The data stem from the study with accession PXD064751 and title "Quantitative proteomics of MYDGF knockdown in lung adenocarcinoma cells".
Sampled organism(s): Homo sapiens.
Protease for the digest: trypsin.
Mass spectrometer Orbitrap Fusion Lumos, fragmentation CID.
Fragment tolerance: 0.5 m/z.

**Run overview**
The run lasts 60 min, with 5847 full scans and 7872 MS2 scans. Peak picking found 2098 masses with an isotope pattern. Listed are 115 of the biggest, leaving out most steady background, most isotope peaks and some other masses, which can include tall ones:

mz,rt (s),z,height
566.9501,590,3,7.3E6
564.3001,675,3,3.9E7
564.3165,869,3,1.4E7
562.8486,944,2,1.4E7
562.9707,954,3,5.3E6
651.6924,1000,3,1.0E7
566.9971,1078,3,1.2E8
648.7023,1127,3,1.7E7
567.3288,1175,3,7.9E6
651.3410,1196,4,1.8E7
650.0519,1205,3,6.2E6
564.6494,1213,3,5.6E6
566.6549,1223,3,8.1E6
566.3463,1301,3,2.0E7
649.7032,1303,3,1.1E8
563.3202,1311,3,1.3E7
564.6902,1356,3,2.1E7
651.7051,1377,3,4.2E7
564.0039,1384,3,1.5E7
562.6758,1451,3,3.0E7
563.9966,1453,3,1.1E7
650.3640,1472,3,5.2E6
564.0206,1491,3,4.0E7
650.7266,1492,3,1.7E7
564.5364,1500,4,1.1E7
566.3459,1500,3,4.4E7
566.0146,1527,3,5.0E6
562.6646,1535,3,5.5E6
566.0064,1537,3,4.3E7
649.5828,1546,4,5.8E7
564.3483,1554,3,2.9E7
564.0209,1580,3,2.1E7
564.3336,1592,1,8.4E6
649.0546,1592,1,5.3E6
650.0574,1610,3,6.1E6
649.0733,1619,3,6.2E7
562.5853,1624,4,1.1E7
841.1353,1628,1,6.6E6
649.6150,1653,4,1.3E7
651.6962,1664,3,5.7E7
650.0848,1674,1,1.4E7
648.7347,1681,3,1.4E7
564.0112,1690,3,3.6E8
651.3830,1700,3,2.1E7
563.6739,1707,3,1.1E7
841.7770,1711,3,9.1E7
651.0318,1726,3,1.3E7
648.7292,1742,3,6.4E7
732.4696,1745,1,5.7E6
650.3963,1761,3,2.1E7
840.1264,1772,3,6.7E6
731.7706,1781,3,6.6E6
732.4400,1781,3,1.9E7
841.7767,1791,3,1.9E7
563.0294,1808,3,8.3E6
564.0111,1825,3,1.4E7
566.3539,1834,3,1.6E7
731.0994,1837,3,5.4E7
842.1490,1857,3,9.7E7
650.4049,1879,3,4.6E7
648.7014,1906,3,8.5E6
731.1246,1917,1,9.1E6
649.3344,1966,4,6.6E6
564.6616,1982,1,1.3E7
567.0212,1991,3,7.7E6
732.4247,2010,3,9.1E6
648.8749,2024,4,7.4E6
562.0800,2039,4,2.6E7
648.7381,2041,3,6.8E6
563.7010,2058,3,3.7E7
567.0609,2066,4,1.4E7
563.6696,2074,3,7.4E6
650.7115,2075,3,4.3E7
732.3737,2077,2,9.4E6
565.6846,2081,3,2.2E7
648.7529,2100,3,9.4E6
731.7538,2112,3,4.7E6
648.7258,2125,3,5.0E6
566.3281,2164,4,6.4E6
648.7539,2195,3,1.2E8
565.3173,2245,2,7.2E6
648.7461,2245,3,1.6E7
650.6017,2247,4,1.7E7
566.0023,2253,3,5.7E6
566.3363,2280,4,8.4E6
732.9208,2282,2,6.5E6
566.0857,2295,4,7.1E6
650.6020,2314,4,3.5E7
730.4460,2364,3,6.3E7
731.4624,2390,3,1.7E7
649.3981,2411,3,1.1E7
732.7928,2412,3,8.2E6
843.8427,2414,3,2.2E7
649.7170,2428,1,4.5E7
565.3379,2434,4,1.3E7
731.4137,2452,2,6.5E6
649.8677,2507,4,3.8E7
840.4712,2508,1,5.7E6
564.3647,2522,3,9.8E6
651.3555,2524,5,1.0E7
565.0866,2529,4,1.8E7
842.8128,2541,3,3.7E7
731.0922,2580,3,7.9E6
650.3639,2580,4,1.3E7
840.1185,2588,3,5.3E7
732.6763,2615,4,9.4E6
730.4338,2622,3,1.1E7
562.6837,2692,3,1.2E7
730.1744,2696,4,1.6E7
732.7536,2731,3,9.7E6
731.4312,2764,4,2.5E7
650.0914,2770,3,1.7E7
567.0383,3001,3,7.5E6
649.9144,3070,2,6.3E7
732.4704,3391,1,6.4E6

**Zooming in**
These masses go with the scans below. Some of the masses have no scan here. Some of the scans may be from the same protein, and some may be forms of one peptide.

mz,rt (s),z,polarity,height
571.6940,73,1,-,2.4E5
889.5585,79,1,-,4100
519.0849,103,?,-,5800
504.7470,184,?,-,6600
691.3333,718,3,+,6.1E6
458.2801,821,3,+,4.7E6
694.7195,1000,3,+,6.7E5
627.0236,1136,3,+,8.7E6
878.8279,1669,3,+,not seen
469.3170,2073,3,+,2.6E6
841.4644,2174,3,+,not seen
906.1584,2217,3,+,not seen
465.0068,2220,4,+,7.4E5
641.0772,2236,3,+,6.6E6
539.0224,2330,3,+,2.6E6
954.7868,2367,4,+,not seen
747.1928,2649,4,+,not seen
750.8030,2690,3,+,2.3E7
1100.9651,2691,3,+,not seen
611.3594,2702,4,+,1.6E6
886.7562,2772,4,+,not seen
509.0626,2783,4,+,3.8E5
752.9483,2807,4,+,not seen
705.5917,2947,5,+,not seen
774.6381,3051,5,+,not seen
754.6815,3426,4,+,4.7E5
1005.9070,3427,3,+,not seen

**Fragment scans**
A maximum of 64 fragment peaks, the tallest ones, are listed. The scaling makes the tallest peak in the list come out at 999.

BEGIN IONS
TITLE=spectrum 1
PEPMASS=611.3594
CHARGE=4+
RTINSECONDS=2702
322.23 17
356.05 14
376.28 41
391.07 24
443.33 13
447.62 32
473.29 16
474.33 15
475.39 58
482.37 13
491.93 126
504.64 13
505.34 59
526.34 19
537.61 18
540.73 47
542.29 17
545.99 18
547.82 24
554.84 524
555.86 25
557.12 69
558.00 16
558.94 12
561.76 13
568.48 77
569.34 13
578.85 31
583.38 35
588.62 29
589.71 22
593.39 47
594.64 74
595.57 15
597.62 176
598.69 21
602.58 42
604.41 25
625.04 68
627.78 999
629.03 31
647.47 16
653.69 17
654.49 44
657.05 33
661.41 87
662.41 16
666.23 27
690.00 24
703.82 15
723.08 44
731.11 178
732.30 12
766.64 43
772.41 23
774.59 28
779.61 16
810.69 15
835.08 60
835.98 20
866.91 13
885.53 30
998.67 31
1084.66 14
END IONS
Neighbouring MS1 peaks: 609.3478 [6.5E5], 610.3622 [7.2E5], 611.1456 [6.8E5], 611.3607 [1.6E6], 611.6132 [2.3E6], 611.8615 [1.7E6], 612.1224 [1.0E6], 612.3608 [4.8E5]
Explained peaks: 376.28 -> y1; 475.39 -> y2; 661.41 -> y3; 774.59 -> y4; 491.93 -> y6++; 597.62 -> y8++; 654.49 -> y9++; 723.08 -> y10++; 772.41 -> b4; 885.53 -> b5; 998.67 -> b6; 568.48 -> b7++; 625.04 -> b8++; 731.11 -> b10++; 766.64 -> b11++; 835.08 -> b12++; 662.41 -> y3 isotope
Candidate sequences:
- [TMT6plex]-QDWLILHIPDAHLWVK[TMT6plex] (prob. 0.99)

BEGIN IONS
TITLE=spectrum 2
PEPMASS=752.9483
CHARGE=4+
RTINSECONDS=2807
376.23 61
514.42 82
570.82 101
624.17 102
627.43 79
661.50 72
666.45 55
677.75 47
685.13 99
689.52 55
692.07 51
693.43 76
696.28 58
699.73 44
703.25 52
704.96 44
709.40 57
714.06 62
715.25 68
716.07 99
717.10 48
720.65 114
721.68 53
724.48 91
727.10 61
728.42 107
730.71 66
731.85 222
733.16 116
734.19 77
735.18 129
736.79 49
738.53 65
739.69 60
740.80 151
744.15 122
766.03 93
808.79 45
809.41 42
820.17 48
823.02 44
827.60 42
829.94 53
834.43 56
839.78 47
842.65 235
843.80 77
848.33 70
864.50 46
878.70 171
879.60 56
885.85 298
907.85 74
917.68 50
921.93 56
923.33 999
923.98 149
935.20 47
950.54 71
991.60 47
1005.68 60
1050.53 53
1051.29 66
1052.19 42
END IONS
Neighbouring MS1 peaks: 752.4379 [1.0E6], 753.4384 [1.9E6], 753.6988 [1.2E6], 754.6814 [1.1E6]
Explained peaks: 376.23 -> y1; 685.13 -> y11+++; 728.42 -> y12+++; 766.03 -> y13+++; 842.65 -> y15+++; 885.85 -> y16+++; 923.33 -> y17+++; 827.60 -> b7; 514.42 -> b9++ or y4++; 570.82 -> b10++ or y5++; 878.70 -> b13++ or b18+++
Candidate sequences:
- LQLETEIEALK[TMT6plex]EELLFM[Oxidation]K[TMT6plex]K[TMT6plex] (prob. 0.99)

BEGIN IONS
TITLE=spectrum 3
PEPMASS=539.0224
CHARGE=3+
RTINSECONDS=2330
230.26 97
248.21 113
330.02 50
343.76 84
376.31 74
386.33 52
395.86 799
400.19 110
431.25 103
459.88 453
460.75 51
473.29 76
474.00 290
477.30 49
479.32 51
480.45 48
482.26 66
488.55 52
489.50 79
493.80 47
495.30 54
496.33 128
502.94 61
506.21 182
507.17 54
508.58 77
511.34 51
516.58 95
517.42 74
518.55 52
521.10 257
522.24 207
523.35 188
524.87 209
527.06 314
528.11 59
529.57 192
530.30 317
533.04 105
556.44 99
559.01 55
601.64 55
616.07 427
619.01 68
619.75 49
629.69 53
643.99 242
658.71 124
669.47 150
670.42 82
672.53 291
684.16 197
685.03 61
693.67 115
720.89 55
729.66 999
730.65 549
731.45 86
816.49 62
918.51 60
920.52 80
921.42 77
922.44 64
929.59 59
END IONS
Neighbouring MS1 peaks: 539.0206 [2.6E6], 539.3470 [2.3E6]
Explained peaks: 556.44 -> y5; 816.49 -> y7; 643.99 -> y9++; 343.76 -> b2++; 474.00 -> b4++; 530.30 -> b5++; 559.01 -> b6++; 616.07 -> b7++; 672.53 -> b8++; 482.26 -> y4-NH3; 669.47 -> y6 or b2-NH3; 533.04 -> precursor-H2O+++
Candidate sequences:
- [TMT6plex]-VK[TMT6plex]LFIGNLPR (prob. 0.99)

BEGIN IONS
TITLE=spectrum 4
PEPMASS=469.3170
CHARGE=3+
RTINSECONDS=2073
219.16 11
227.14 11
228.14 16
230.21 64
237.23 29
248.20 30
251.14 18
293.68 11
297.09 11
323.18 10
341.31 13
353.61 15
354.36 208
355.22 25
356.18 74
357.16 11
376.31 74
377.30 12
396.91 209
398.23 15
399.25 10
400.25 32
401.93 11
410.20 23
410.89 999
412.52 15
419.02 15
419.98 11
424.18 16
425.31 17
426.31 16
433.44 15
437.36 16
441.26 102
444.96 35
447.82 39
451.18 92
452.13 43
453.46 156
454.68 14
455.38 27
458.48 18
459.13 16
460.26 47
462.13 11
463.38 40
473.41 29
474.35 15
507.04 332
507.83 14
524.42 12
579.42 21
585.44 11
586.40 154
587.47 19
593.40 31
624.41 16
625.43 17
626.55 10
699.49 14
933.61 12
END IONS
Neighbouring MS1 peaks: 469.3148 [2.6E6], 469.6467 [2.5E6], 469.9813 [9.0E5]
Explained peaks: 376.31 -> y1; 473.41 -> y2; 237.23 -> y2++; 586.40 -> y3; 593.40 -> b3; 354.36 -> b4++; 410.89 -> b5++; 455.38 -> y2-H2O; 507.04 -> b7-H2O++; 463.38 -> precursor-H2O+++; 377.30 -> y1 isotope; 587.47 -> y3 isotope
Candidate sequences:
- [TMT6plex]-LLHNILPK[TMT6plex] (prob. 0.65)

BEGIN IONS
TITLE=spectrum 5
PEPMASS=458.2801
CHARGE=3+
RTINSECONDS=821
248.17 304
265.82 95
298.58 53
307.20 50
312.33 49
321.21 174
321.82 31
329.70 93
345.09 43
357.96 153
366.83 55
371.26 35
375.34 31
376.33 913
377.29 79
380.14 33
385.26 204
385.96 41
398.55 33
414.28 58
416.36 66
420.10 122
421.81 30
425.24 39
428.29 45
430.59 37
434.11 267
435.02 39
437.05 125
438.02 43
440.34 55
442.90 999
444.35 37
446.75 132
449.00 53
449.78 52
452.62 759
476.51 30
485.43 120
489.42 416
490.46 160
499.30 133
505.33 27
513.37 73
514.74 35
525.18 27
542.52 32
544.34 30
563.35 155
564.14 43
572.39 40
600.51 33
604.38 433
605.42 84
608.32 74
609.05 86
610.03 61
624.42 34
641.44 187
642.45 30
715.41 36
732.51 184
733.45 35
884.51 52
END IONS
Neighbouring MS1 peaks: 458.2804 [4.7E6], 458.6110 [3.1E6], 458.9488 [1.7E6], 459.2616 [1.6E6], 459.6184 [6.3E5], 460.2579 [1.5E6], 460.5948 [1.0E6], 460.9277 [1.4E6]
Explained peaks: 376.33 -> y1; 489.42 -> y2; 604.38 -> y3; 732.51 -> y4; 366.83 -> y4++; 544.34 -> b3; 641.44 -> b4; 321.21 -> b4++; 385.26 -> b5++; 884.51 -> b6; 442.90 -> b6++; 499.30 -> b7++; 357.96 -> y4-H2O++; 452.62 -> precursor-H2O+++; 377.29 -> y1 isotope; 490.46 -> y2 isotope; 605.42 -> y3 isotope; 642.45 -> b4 isotope; 733.45 -> y4 isotope
Candidate sequences:
- [TMT6plex]-SLNPQDIK[TMT6plex] (prob. 0.99)

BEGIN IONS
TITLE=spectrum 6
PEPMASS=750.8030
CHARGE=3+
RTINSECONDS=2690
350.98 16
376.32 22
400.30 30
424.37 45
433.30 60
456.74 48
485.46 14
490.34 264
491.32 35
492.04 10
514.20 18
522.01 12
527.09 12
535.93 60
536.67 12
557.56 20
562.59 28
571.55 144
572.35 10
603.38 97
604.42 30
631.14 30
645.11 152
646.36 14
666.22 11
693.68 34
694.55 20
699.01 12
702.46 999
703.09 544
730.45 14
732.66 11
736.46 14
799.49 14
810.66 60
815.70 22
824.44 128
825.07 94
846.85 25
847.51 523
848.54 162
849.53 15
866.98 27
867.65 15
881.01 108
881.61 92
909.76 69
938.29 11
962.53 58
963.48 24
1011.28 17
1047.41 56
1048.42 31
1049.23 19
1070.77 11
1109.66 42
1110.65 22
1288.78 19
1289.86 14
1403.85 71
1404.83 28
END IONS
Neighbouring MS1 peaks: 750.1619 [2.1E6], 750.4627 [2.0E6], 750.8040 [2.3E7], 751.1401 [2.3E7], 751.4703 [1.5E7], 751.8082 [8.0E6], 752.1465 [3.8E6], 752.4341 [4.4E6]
Explained peaks: 376.32 -> y1; 433.30 -> y2; 490.34 -> y3; 603.38 -> y4; 847.51 -> y6; 424.37 -> y6++; 962.53 -> y7; 1109.66 -> y8; 400.30 -> b3++; 456.74 -> b4++; 1070.77 -> b6; 535.93 -> b6++; 571.55 -> b7++; 1288.78 -> b8; 645.11 -> b8++; 1403.85 -> b9; 702.46 -> b9++; 824.44 -> b11++; 881.01 -> b12++; 909.76 -> b13++; 491.32 -> y3 isotope; 604.42 -> y4 isotope; 848.54 -> y6 isotope; 963.48 -> y7 isotope; 1110.65 -> y8 isotope; 1289.86 -> b8 isotope; 1404.83 -> b9 isotope
Candidate sequences:
- [TMT6plex]-LK[TMT6plex]VLGTAFDPFLGGK[TMT6plex] (prob. 0.99)

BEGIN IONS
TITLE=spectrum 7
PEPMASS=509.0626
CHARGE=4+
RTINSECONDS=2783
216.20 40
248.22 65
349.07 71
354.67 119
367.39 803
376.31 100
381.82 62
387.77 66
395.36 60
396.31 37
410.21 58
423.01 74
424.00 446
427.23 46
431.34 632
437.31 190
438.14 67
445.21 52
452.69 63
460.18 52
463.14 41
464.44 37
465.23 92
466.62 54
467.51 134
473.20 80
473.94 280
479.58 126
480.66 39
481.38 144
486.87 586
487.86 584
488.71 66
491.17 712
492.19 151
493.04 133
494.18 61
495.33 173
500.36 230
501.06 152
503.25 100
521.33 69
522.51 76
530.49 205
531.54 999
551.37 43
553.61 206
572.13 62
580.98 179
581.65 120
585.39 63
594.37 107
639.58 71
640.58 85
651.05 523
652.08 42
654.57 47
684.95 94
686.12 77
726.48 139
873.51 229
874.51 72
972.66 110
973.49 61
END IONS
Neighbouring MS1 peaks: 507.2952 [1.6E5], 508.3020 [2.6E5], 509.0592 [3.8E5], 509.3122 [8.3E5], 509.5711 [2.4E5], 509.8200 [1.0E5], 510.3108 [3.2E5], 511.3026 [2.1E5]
Explained peaks: 376.31 -> y1; 367.39 -> y2++; 424.00 -> y3++; 531.54 -> y5++; 580.98 -> y6++; 654.57 -> y7++; 491.17 -> y8+++; 726.48 -> b3; 873.51 -> b4; 972.66 -> b5; 486.87 -> b5++; 530.49 -> b6++; 594.37 -> b7++; 651.05 -> b8++; 874.51 -> b4 isotope; 973.49 -> b5 isotope
Candidate sequences:
- [TMT6plex]-FWYFVSQLK[TMT6plex]K[TMT6plex] (prob. 0.99)

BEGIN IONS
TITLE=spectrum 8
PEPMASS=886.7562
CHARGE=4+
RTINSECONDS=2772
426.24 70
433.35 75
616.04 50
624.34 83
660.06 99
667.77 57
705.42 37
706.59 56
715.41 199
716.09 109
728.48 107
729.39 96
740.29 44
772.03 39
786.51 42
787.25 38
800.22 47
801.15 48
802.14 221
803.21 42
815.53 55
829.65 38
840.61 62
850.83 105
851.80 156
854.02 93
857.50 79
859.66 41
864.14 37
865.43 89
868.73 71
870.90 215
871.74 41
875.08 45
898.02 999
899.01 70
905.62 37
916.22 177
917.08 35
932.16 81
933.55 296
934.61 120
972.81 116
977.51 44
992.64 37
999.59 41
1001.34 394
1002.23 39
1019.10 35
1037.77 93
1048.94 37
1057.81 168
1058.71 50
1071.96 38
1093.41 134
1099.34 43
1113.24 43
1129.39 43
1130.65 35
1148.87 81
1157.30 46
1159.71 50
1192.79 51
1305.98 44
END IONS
Explained peaks: 433.35 -> y2; 905.62 -> y4; 624.34 -> y8++; 660.06 -> y9++; 728.48 -> y10++; 802.14 -> y11++; 851.80 -> y12++; 916.22 -> y13++; 1001.34 -> y15++; 1057.81 -> y16++; 1093.41 -> y17++; 1157.30 -> y18++; 1192.79 -> y19++; 1305.98 -> y21++; 870.90 -> y21+++; 786.51 -> b6; 933.55 -> b7; 1159.71 -> b9; 715.41 -> b12++; 1113.24 -> b19++; 1148.87 -> b20++; 1037.77 -> b26+++; 972.81 -> y14++ or y24+++; 934.61 -> b7 isotope
Candidate sequences:
- [TMT6plex]-GVEITGFPEAQALGLEVFHAGTALK[TMT6plex]N[Deamidated]GK[TMT6plex] picked at isotope +1 (prob. 0.85)

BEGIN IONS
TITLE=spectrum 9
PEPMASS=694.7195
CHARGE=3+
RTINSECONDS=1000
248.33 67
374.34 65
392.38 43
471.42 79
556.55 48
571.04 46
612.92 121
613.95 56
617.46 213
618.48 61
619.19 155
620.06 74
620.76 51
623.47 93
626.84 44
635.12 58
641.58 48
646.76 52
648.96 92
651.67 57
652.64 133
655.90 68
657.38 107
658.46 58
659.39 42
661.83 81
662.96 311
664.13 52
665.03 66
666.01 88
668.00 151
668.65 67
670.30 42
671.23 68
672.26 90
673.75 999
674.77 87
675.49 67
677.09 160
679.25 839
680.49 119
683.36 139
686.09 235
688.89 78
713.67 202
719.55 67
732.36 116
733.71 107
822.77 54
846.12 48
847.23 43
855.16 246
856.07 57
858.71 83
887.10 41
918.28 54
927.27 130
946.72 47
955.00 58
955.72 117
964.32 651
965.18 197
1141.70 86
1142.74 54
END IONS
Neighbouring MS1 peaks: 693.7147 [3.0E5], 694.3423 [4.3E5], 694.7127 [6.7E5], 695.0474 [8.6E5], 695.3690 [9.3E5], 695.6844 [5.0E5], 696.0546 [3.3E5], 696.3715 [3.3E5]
Explained peaks: 617.46 -> y4; 858.71 -> y7; 1141.70 -> y10; 713.67 -> y13++; 855.16 -> y16++; 374.34 -> b2; 657.38 -> b5; 612.92 -> b11++; 677.09 -> b13++; 733.71 -> b14++; 668.00 -> b13-H2O++; 688.89 -> precursor-H2O+++; 618.48 -> y4 isotope; 658.46 -> b5 isotope; 1142.74 -> y10 isotope
Candidate sequences:
- [TMT6plex]-GSPGEAGRPGEAGLP[Oxidation]GAK[TMT6plex] (prob. 0.40)

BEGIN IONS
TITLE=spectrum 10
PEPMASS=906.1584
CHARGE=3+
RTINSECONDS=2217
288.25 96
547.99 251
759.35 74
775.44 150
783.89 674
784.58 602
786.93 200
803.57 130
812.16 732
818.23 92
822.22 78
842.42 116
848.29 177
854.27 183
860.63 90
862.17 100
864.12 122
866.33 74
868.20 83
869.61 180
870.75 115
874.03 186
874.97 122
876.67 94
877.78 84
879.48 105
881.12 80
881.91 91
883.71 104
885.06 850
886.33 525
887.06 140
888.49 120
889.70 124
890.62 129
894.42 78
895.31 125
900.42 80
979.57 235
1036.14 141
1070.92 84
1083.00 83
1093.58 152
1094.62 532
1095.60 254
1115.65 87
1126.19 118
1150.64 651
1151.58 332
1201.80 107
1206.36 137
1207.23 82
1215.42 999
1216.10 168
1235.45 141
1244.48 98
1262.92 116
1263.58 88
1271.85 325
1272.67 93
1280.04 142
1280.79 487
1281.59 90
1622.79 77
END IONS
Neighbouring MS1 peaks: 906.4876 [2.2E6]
Explained peaks: 288.25 -> y2; 759.35 -> y7; 1093.58 -> y10; 1622.79 -> y13; 812.16 -> y13++; 786.93 -> y19+++; 1094.62 -> b7; 547.99 -> b7++; 783.89 -> b9++; 1036.14 -> b14++; 1215.42 -> b18++; 1271.85 -> b19++; 848.29 -> b19+++; 1206.36 -> b18-H2O++; 1262.92 -> b19-H2O++; 860.63 -> b11-H2O++ or y14-H2O++; 869.61 -> y14++ or b11++; 979.57 -> y9 or b6; 1070.92 -> y17++ or b15-H2O++; 1150.64 -> y11 or b17++; 900.42 -> precursor-H2O+++; 1095.60 -> b7 isotope
Candidate sequences:
- [TMT6plex]-EAFRVFDK[TMT6plex]DGNGYISAAELR (prob. 0.99)

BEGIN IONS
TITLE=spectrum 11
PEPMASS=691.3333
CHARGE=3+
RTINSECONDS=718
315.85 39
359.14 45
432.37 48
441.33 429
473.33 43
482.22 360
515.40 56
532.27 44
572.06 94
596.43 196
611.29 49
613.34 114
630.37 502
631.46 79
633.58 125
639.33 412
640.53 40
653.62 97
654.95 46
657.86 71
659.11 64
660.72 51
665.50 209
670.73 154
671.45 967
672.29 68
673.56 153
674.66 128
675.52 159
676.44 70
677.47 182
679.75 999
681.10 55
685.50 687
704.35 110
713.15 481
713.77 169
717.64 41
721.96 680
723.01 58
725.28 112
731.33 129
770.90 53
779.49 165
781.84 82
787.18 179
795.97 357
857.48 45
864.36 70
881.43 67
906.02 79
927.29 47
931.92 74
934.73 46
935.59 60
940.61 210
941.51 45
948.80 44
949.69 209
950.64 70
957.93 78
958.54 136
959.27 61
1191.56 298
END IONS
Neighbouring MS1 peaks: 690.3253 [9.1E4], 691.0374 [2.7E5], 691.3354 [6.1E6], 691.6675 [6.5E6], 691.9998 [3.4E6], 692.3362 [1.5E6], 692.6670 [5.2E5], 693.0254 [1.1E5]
Explained peaks: 482.22 -> y4; 611.29 -> y5; 725.28 -> y6; 881.43 -> y7; 441.33 -> y7++; 657.86 -> y12++; 721.96 -> y13++; 779.49 -> y14++; 857.48 -> y15++; 572.06 -> y15+++; 359.14 -> b1; 515.40 -> b2; 630.37 -> b3; 315.85 -> b3++; 1191.56 -> b9; 596.43 -> b9++; 731.33 -> b11++; 795.97 -> b12++; 906.02 -> b14++; 949.69 -> b15++; 633.58 -> b15+++; 864.36 -> y7-NH3; 613.34 -> b3-NH3; 665.50 -> b10-H2O++; 940.61 -> b15-H2O++; 685.50 -> precursor-H2O+++; 631.46 -> b3 isotope
Candidate sequences:
- [TMT6plex]-ERDQGGFGDRNEYGSR (prob. 0.99)

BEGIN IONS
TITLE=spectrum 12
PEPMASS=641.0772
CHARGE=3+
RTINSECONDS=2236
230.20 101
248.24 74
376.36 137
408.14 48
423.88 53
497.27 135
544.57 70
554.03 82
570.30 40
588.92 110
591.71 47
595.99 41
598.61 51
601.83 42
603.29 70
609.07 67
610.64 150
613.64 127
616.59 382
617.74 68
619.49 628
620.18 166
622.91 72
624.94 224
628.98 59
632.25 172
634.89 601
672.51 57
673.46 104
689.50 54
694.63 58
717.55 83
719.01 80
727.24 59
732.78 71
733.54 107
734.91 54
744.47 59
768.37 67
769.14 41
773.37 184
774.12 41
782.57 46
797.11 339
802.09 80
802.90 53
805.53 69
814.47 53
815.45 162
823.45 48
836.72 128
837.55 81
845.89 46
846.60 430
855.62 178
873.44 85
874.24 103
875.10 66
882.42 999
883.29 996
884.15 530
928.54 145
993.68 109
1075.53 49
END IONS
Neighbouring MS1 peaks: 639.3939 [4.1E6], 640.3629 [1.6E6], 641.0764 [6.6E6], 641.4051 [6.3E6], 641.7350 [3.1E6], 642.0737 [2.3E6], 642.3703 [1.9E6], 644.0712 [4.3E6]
Explained peaks: 376.36 -> y1; 733.54 -> y2; 846.60 -> y3; 423.88 -> y3++; 993.68 -> y4; 497.27 -> y4++; 554.03 -> y5++; 624.94 -> y7++; 689.50 -> y8++; 797.11 -> y11++; 673.46 -> b5; 744.47 -> b6; 815.45 -> b7; 408.14 -> b7++; 928.54 -> b8; 1075.53 -> b9; 773.37 -> b11++
Candidate sequences:
- [TMT6plex]-VGASEAALFLK[TMT6plex]K[TMT6plex] (prob. 0.99)

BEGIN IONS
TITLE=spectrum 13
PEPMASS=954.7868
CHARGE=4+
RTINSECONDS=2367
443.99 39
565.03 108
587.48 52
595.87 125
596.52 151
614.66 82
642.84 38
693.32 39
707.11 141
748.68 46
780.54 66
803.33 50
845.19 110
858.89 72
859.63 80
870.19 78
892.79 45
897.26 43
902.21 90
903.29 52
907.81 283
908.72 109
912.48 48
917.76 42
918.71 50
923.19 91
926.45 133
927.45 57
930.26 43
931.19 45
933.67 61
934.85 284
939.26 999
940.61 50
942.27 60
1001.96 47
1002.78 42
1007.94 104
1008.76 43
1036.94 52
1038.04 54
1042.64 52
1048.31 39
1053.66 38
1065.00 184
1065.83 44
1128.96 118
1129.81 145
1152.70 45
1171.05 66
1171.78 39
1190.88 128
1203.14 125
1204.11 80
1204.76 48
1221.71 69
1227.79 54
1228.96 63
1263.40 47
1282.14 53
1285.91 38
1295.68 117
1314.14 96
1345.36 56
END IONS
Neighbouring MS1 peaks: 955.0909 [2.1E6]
Explained peaks: 595.87 -> y10++; 907.81 -> y16++; 1007.94 -> y18++; 1065.00 -> y19++; 587.48 -> b1; 565.03 -> b6++; 1227.79 -> b7; 614.66 -> b7++; 707.11 -> b9++; 902.21 -> b12++; 1314.14 -> b20++; 845.19 -> b11++ or y22+++; 1128.96 -> y20++ or b6; 1190.88 -> y10 or b18-H2O++
Candidate sequences:
- [TMT6plex]-K[TMT6plex]IGELEVGQM[Oxidation]ENISPGQIIDEPIRPVNIPR (prob. 0.90)

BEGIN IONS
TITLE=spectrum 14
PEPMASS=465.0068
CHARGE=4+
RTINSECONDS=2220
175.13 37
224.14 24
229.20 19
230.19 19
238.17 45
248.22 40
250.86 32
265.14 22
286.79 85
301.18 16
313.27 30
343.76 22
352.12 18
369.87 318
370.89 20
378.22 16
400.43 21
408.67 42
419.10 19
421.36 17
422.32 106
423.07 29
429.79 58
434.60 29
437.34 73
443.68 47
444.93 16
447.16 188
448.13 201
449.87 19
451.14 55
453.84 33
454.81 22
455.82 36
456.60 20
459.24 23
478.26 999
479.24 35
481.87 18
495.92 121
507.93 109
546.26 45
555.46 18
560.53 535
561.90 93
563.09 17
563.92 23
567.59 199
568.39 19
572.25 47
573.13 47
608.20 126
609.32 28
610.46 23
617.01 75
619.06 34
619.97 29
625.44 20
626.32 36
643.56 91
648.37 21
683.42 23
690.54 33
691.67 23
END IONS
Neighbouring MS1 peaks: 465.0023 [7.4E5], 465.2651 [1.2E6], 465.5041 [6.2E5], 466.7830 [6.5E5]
Explained peaks: 175.13 -> y1; 478.26 -> y3; 369.87 -> y5++; 507.93 -> y7++; 286.79 -> b3++; 422.32 -> b6++; 495.92 -> b7++; 560.53 -> b8++; 561.90 -> b12+++; 643.56 -> y10++ or b4; 479.24 -> y3 isotope
Candidate sequences:
- [TMT6plex]-ARDAAEFELFFRR (prob. 0.99)

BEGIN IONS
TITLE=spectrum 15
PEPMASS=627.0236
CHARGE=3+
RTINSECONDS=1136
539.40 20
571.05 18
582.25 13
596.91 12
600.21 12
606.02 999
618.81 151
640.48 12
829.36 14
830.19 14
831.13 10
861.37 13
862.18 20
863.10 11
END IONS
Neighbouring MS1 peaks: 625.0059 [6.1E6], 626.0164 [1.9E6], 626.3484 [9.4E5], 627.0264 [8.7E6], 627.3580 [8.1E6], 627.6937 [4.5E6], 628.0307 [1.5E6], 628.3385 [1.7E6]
Explained peaks: 539.40 -> y2
Candidate sequences:
- [TMT6plex]-M[Oxidation]NRPAPVEVTYK[TMT6plex] (prob. 0.90)

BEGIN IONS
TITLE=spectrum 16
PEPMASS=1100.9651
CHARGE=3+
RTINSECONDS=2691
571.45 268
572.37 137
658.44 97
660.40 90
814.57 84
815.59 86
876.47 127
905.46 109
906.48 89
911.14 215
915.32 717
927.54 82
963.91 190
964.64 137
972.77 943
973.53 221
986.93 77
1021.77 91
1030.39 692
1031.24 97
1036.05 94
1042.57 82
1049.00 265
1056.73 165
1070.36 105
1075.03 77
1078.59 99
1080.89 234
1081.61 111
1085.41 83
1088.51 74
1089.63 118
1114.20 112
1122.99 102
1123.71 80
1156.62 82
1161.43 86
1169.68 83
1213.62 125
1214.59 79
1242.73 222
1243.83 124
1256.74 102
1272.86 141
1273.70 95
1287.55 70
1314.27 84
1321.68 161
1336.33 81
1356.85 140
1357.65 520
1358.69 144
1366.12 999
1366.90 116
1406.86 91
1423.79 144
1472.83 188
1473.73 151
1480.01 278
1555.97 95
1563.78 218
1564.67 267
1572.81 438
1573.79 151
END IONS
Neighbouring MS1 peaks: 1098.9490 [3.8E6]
Explained peaks: 660.40 -> y4; 876.47 -> y6; 915.32 -> y12++; 972.77 -> y13++; 1030.39 -> y14++; 1272.86 -> y19++; 1366.12 -> y21++; 1480.01 -> y23++; 986.93 -> y23+++; 571.45 -> b3; 658.44 -> b4; 814.57 -> b6; 1056.73 -> b8; 1242.73 -> b10; 1357.65 -> b11; 1472.83 -> b12; 1156.62 -> b17++; 1256.74 -> b19++; 1243.83 -> b10 isotope; 1358.69 -> b11 isotope; 1473.73 -> b12 isotope
Candidate sequences:
- [TMT6plex]-ILDSVGIEADDDRLNK[TMT6plex]VISELNGK[TMT6plex] (prob. 0.99)

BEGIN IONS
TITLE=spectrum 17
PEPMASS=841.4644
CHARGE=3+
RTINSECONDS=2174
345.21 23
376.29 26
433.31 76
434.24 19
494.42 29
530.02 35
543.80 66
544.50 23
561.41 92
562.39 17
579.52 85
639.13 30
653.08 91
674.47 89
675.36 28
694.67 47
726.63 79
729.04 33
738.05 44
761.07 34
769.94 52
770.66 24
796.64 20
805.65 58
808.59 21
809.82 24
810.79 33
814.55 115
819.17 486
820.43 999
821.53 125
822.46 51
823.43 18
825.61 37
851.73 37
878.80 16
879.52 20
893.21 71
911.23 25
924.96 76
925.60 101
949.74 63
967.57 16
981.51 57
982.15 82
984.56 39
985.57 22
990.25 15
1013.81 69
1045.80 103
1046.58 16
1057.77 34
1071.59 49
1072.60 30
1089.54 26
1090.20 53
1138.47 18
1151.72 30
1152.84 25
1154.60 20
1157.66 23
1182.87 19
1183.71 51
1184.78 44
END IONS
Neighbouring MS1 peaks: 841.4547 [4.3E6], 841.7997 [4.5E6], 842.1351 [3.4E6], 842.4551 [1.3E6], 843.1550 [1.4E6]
Explained peaks: 376.29 -> y1; 433.31 -> y2; 561.41 -> y3; 674.47 -> y4; 821.53 -> y5; 984.56 -> y6; 1071.59 -> y7; 825.61 -> y12++; 345.21 -> b1; 543.80 -> b6++; 1157.66 -> b7; 579.52 -> b7++; 653.08 -> b8++; 769.94 -> b10++; 924.96 -> b12++; 981.51 -> b13++; 1045.80 -> b14++; 434.24 -> y2 isotope; 562.39 -> y3 isotope; 675.36 -> y4 isotope; 822.46 -> y5 isotope; 985.57 -> y6 isotope; 1072.60 -> y7 isotope
Candidate sequences:
- [TMT6plex]-DGK[TMT6plex]NNVAFM[Oxidation]SYFLQGK[TMT6plex] (prob. 0.99)

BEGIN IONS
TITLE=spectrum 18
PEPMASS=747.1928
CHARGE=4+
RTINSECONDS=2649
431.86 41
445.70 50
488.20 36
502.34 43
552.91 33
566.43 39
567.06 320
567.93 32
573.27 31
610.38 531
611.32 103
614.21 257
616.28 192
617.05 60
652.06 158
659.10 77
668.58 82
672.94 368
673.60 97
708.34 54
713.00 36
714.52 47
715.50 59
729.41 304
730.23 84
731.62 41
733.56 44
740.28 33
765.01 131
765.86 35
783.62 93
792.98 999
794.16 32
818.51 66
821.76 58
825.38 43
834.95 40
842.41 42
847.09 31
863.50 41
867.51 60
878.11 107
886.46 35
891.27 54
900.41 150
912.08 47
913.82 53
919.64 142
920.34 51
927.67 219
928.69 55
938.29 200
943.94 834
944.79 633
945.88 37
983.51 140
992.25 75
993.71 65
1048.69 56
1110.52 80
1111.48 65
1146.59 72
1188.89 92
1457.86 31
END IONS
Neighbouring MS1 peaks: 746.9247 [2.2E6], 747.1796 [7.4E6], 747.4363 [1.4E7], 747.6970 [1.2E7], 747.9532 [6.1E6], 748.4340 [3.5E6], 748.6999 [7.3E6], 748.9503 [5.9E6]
Explained peaks: 610.38 -> y5; 886.46 -> y7; 983.51 -> y8; 1146.59 -> y9; 652.06 -> y10++; 765.01 -> y12++; 878.11 -> y14++; 927.67 -> y15++; 992.25 -> y16++; 1048.69 -> y17++; 502.34 -> b5++; 567.06 -> b6++; 616.28 -> b7++; 672.94 -> b8++; 1457.86 -> b9; 729.41 -> b9++; 614.21 -> b12+++; 668.58 -> b13+++; 1188.89 -> b16++; 792.98 -> b16+++; 900.41 -> b19+++; 938.29 -> b20+++; 611.32 -> y5 isotope
Candidate sequences:
- [TMT6plex]-GVFK[TMT6plex]LEVIIPERYPFEPPQIR (prob. 0.99)

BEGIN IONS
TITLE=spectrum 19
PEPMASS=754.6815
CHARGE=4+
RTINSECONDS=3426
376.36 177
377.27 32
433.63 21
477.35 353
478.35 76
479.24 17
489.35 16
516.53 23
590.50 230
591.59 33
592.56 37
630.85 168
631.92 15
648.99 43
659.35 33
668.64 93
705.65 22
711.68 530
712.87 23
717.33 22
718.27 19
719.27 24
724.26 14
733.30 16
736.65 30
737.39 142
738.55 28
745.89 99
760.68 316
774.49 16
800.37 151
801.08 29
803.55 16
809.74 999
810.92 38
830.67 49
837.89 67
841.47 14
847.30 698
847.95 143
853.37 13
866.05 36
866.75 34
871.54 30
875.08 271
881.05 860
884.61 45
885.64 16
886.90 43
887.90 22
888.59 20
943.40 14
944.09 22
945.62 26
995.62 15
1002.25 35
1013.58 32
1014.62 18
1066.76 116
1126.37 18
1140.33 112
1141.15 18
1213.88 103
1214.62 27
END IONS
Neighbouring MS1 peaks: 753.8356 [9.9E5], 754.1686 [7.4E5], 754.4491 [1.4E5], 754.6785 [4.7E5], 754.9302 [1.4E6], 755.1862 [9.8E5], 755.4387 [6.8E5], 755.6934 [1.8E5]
Explained peaks: 376.36 -> y1; 477.35 -> y2; 590.50 -> y3; 737.39 -> y4; 884.61 -> y5; 1013.58 -> y6; 648.99 -> b9++; 830.67 -> b12++; 945.62 -> b14++; 630.85 -> b14+++; 1002.25 -> b15++; 668.64 -> b15+++; 1066.76 -> b16++; 711.68 -> b16+++; 1140.33 -> b17++; 760.68 -> b17+++; 1213.88 -> b18++; 809.74 -> b18+++; 847.30 -> b19+++; 881.05 -> b20+++; 377.27 -> y1 isotope; 478.35 -> y2 isotope; 591.59 -> y3 isotope; 738.55 -> y4 isotope; 885.64 -> y5 isotope; 1014.62 -> y6 isotope
Candidate sequences:
- [TMT6plex]-IDRDVQILNHILDDIEFFITK[TMT6plex] (prob. 0.99)

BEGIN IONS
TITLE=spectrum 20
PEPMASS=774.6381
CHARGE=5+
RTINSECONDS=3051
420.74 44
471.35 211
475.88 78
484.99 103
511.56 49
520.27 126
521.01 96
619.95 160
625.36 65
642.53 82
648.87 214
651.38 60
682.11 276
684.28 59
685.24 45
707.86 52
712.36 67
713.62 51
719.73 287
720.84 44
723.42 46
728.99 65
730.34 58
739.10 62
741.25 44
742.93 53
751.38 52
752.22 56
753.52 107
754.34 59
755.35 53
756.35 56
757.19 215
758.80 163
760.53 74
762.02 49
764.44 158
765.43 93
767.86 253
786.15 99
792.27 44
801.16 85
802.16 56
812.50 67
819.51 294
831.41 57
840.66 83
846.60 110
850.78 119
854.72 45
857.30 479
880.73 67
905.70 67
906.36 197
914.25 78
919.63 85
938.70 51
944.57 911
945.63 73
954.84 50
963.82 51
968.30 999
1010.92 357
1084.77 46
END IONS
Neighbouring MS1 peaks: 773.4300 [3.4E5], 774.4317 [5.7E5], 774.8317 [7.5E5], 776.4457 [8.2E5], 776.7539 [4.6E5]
Explained peaks: 682.11 -> y14+++; 719.73 -> y15+++; 819.51 -> y18+++; 944.57 -> y21+++; 1010.92 -> y23+++; 471.35 -> b2; 625.36 -> b4; 712.36 -> b5; 840.66 -> b6; 484.99 -> b7++; 801.16 -> b13++; 857.30 -> b14++ or y19+++; 968.30 -> y22+++ or b7
Candidate sequences:
- [TMT6plex]-IQPGSQQADFLDALIVSMDVIQHETIGK[TMT6plex]K[TMT6plex] (prob. 0.99)

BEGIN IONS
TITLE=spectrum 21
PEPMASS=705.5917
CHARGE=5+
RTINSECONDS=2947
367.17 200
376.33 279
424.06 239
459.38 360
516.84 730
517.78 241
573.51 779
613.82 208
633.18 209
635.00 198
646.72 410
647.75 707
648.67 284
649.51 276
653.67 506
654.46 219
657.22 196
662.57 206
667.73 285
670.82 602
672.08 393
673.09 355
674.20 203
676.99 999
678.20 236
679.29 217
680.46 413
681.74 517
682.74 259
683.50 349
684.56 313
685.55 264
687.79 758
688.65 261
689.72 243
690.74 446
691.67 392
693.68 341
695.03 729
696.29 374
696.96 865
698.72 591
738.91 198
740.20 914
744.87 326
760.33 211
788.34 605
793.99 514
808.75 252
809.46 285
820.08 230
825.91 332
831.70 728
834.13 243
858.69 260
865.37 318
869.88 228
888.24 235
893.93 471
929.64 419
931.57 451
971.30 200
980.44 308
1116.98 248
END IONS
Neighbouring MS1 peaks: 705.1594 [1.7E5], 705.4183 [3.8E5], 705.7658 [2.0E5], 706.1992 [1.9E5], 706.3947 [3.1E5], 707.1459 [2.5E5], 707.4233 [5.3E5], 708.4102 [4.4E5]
Explained peaks: 376.33 -> y1; 424.06 -> y3++; 834.13 -> y11++; 865.37 -> b13++; 929.64 -> b14++; 980.44 -> b15++; 1116.98 -> b18++
Candidate sequences:
- [TMT6plex]-VGATYFM[Oxidation]TYHTVLQTSADFIDALK[TMT6plex]K[TMT6plex] (prob. 0.99)

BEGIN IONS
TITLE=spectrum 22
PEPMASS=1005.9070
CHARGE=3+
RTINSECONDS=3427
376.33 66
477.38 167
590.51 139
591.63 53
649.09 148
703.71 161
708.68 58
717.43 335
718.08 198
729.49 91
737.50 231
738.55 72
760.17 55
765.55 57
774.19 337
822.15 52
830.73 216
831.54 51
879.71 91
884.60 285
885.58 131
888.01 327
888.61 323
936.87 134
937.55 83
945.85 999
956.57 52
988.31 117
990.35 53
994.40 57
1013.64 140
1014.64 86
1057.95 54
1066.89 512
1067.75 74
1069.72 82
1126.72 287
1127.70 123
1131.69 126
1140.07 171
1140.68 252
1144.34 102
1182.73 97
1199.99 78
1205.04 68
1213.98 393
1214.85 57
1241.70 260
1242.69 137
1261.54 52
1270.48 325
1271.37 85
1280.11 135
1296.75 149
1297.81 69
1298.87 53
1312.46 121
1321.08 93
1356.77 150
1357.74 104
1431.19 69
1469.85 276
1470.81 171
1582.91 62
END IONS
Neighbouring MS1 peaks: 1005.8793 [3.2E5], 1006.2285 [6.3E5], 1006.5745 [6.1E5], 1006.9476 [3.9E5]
Same neutral mass as scan 19, at another charge and at about the same time. Shared peaks include scan 19's b17++, b18++, y1, y2, y3, y4, y5 and y6.
Explained peaks: 376.33 -> y1; 477.38 -> y2; 590.51 -> y3; 737.50 -> y4; 884.60 -> y5; 1013.64 -> y6; 1126.72 -> y7; 1241.70 -> y8; 1356.77 -> y9; 1469.85 -> y10; 1582.91 -> y11; 1144.34 -> y17++; 1280.11 -> y19++; 729.49 -> b4; 956.57 -> b6; 1069.72 -> b7; 1182.73 -> b8; 1296.75 -> b9; 649.09 -> b9++; 717.43 -> b10++; 774.19 -> b11++; 830.73 -> b12++; 888.01 -> b13++; 945.85 -> b14++; 1066.89 -> b16++; 1140.07 -> b17++; 1213.98 -> b18++; 1270.48 -> b19++; 1321.08 -> b20++; 708.68 -> b10-H2O++; 591.63 -> y3 isotope; 738.55 -> y4 isotope; 885.58 -> y5 isotope; 1014.64 -> y6 isotope; 1127.70 -> y7 isotope; 1242.69 -> y8 isotope; 1297.81 -> b9 isotope; 1357.74 -> y9 isotope; 1470.81 -> y10 isotope
Candidate sequences:
- [TMT6plex]-IDRDVQILNHILDDIEFFITK[TMT6plex] (prob. 0.99)

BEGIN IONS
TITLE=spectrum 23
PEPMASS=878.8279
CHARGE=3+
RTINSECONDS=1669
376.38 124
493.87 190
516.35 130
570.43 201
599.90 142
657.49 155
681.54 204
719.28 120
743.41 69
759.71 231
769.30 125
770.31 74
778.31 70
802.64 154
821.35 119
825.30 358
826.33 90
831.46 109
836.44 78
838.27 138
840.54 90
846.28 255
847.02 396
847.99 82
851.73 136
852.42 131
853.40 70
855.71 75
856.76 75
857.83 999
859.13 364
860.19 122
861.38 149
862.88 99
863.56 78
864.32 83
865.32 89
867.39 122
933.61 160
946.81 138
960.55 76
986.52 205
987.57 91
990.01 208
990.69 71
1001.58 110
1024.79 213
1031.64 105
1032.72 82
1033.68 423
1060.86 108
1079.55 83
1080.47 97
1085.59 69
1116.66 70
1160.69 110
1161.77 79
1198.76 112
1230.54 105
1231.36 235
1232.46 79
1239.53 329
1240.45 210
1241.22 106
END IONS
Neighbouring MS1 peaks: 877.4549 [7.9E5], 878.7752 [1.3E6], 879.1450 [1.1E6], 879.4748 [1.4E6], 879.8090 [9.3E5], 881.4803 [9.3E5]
Explained peaks: 960.55 -> y7; 1031.64 -> y8; 516.35 -> y8++; 1160.69 -> y9; 719.28 -> y11++; 825.30 -> y13++; 946.81 -> y16++; 1060.86 -> y18++; 743.41 -> b4; 986.52 -> b7; 493.87 -> b7++; 1085.59 -> b8; 1198.76 -> b9; 599.90 -> b9++; 681.54 -> b10++; 802.64 -> b12++; 838.27 -> b13++; 759.71 -> y5 or y19+++; 987.57 -> b7 isotope; 1032.72 -> y8 isotope; 1161.77 -> y9 isotope
Candidate sequences:
- [TMT6plex]-ERVEAGDVIYIEANSGAVK[TMT6plex]R (prob. 0.99)

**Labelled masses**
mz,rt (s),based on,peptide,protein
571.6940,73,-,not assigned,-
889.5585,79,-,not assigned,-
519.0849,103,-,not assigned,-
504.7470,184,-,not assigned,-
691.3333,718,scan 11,[TMT6plex]-ERDQGGFGDRNEYGSR,KHSRP
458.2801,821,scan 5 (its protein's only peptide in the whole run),[TMT6plex]-SLNPQDIK[TMT6plex],EHBP1 (rests on one peptide)
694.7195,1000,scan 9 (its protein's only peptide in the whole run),[TMT6plex]-GSPGEAGRPGEAGLP[Oxidation]GAK[TMT6plex] (only a guess),"COL1A1, if the peptide is right (rests on one peptide)"
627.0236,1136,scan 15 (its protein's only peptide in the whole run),[TMT6plex]-M[Oxidation]NRPAPVEVTYK[TMT6plex],PTP4A1 (rests on one peptide)
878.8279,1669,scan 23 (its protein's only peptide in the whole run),[TMT6plex]-ERVEAGDVIYIEANSGAVK[TMT6plex]R,RUVBL1 (rests on one peptide)
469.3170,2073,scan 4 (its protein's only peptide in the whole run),[TMT6plex]-LLHNILPK[TMT6plex] (uncertain),"ADCY5 (or a close relative), if the peptide is right (rests on one peptide)"
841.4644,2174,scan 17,[TMT6plex]-DGK[TMT6plex]NNVAFM[Oxidation]SYFLQGK[TMT6plex],COPB2
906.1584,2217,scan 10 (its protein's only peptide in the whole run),[TMT6plex]-EAFRVFDK[TMT6plex]DGNGYISAAELR,CALM1 (rests on one peptide)
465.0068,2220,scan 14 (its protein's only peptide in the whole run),[TMT6plex]-ARDAAEFELFFRR,NAPRT (rests on one peptide)
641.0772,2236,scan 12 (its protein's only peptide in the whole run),[TMT6plex]-VGASEAALFLK[TMT6plex]K[TMT6plex],EPS15L1 (rests on one peptide)
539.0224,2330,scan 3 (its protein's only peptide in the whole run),[TMT6plex]-VK[TMT6plex]LFIGNLPR,RBM4B (or a close relative) (rests on one peptide)
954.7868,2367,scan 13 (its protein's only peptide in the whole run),[TMT6plex]-K[TMT6plex]IGELEVGQM[Oxidation]ENISPGQIIDEPIRPVNIPR,MYO5A (rests on one peptide)
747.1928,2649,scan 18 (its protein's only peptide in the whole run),[TMT6plex]-GVFK[TMT6plex]LEVIIPERYPFEPPQIR,UBE2T (rests on one peptide)
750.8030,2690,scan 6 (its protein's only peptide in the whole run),[TMT6plex]-LK[TMT6plex]VLGTAFDPFLGGK[TMT6plex],HSPH1 (rests on one peptide)
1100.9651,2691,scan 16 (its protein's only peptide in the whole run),[TMT6plex]-ILDSVGIEADDDRLNK[TMT6plex]VISELNGK[TMT6plex],RPLP2 (rests on one peptide)
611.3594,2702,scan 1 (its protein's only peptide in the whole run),[TMT6plex]-QDWLILHIPDAHLWVK[TMT6plex],DAP3 (rests on one peptide)
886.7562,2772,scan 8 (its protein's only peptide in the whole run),[TMT6plex]-GVEITGFPEAQALGLEVFHAGTALK[TMT6plex]N[Deamidated]GK[TMT6plex] picked at isotope +1,GART (rests on one peptide)
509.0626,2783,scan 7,[TMT6plex]-FWYFVSQLK[TMT6plex]K[TMT6plex],RPL18A
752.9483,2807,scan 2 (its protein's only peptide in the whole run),LQLETEIEALK[TMT6plex]EELLFM[Oxidation]K[TMT6plex]K[TMT6plex],KRT18 (or a close relative) (rests on one peptide)
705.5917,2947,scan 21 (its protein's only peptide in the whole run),[TMT6plex]-VGATYFM[Oxidation]TYHTVLQTSADFIDALK[TMT6plex]K[TMT6plex],NPC1 (rests on one peptide)
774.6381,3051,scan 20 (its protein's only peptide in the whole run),[TMT6plex]-IQPGSQQADFLDALIVSMDVIQHETIGK[TMT6plex]K[TMT6plex],XRCC5 (rests on one peptide)
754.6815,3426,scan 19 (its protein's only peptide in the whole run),[TMT6plex]-IDRDVQILNHILDDIEFFITK[TMT6plex],EPS8 (rests on one peptide)
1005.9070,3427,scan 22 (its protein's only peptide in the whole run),[TMT6plex]-IDRDVQILNHILDDIEFFITK[TMT6plex],EPS8 (rests on one peptide)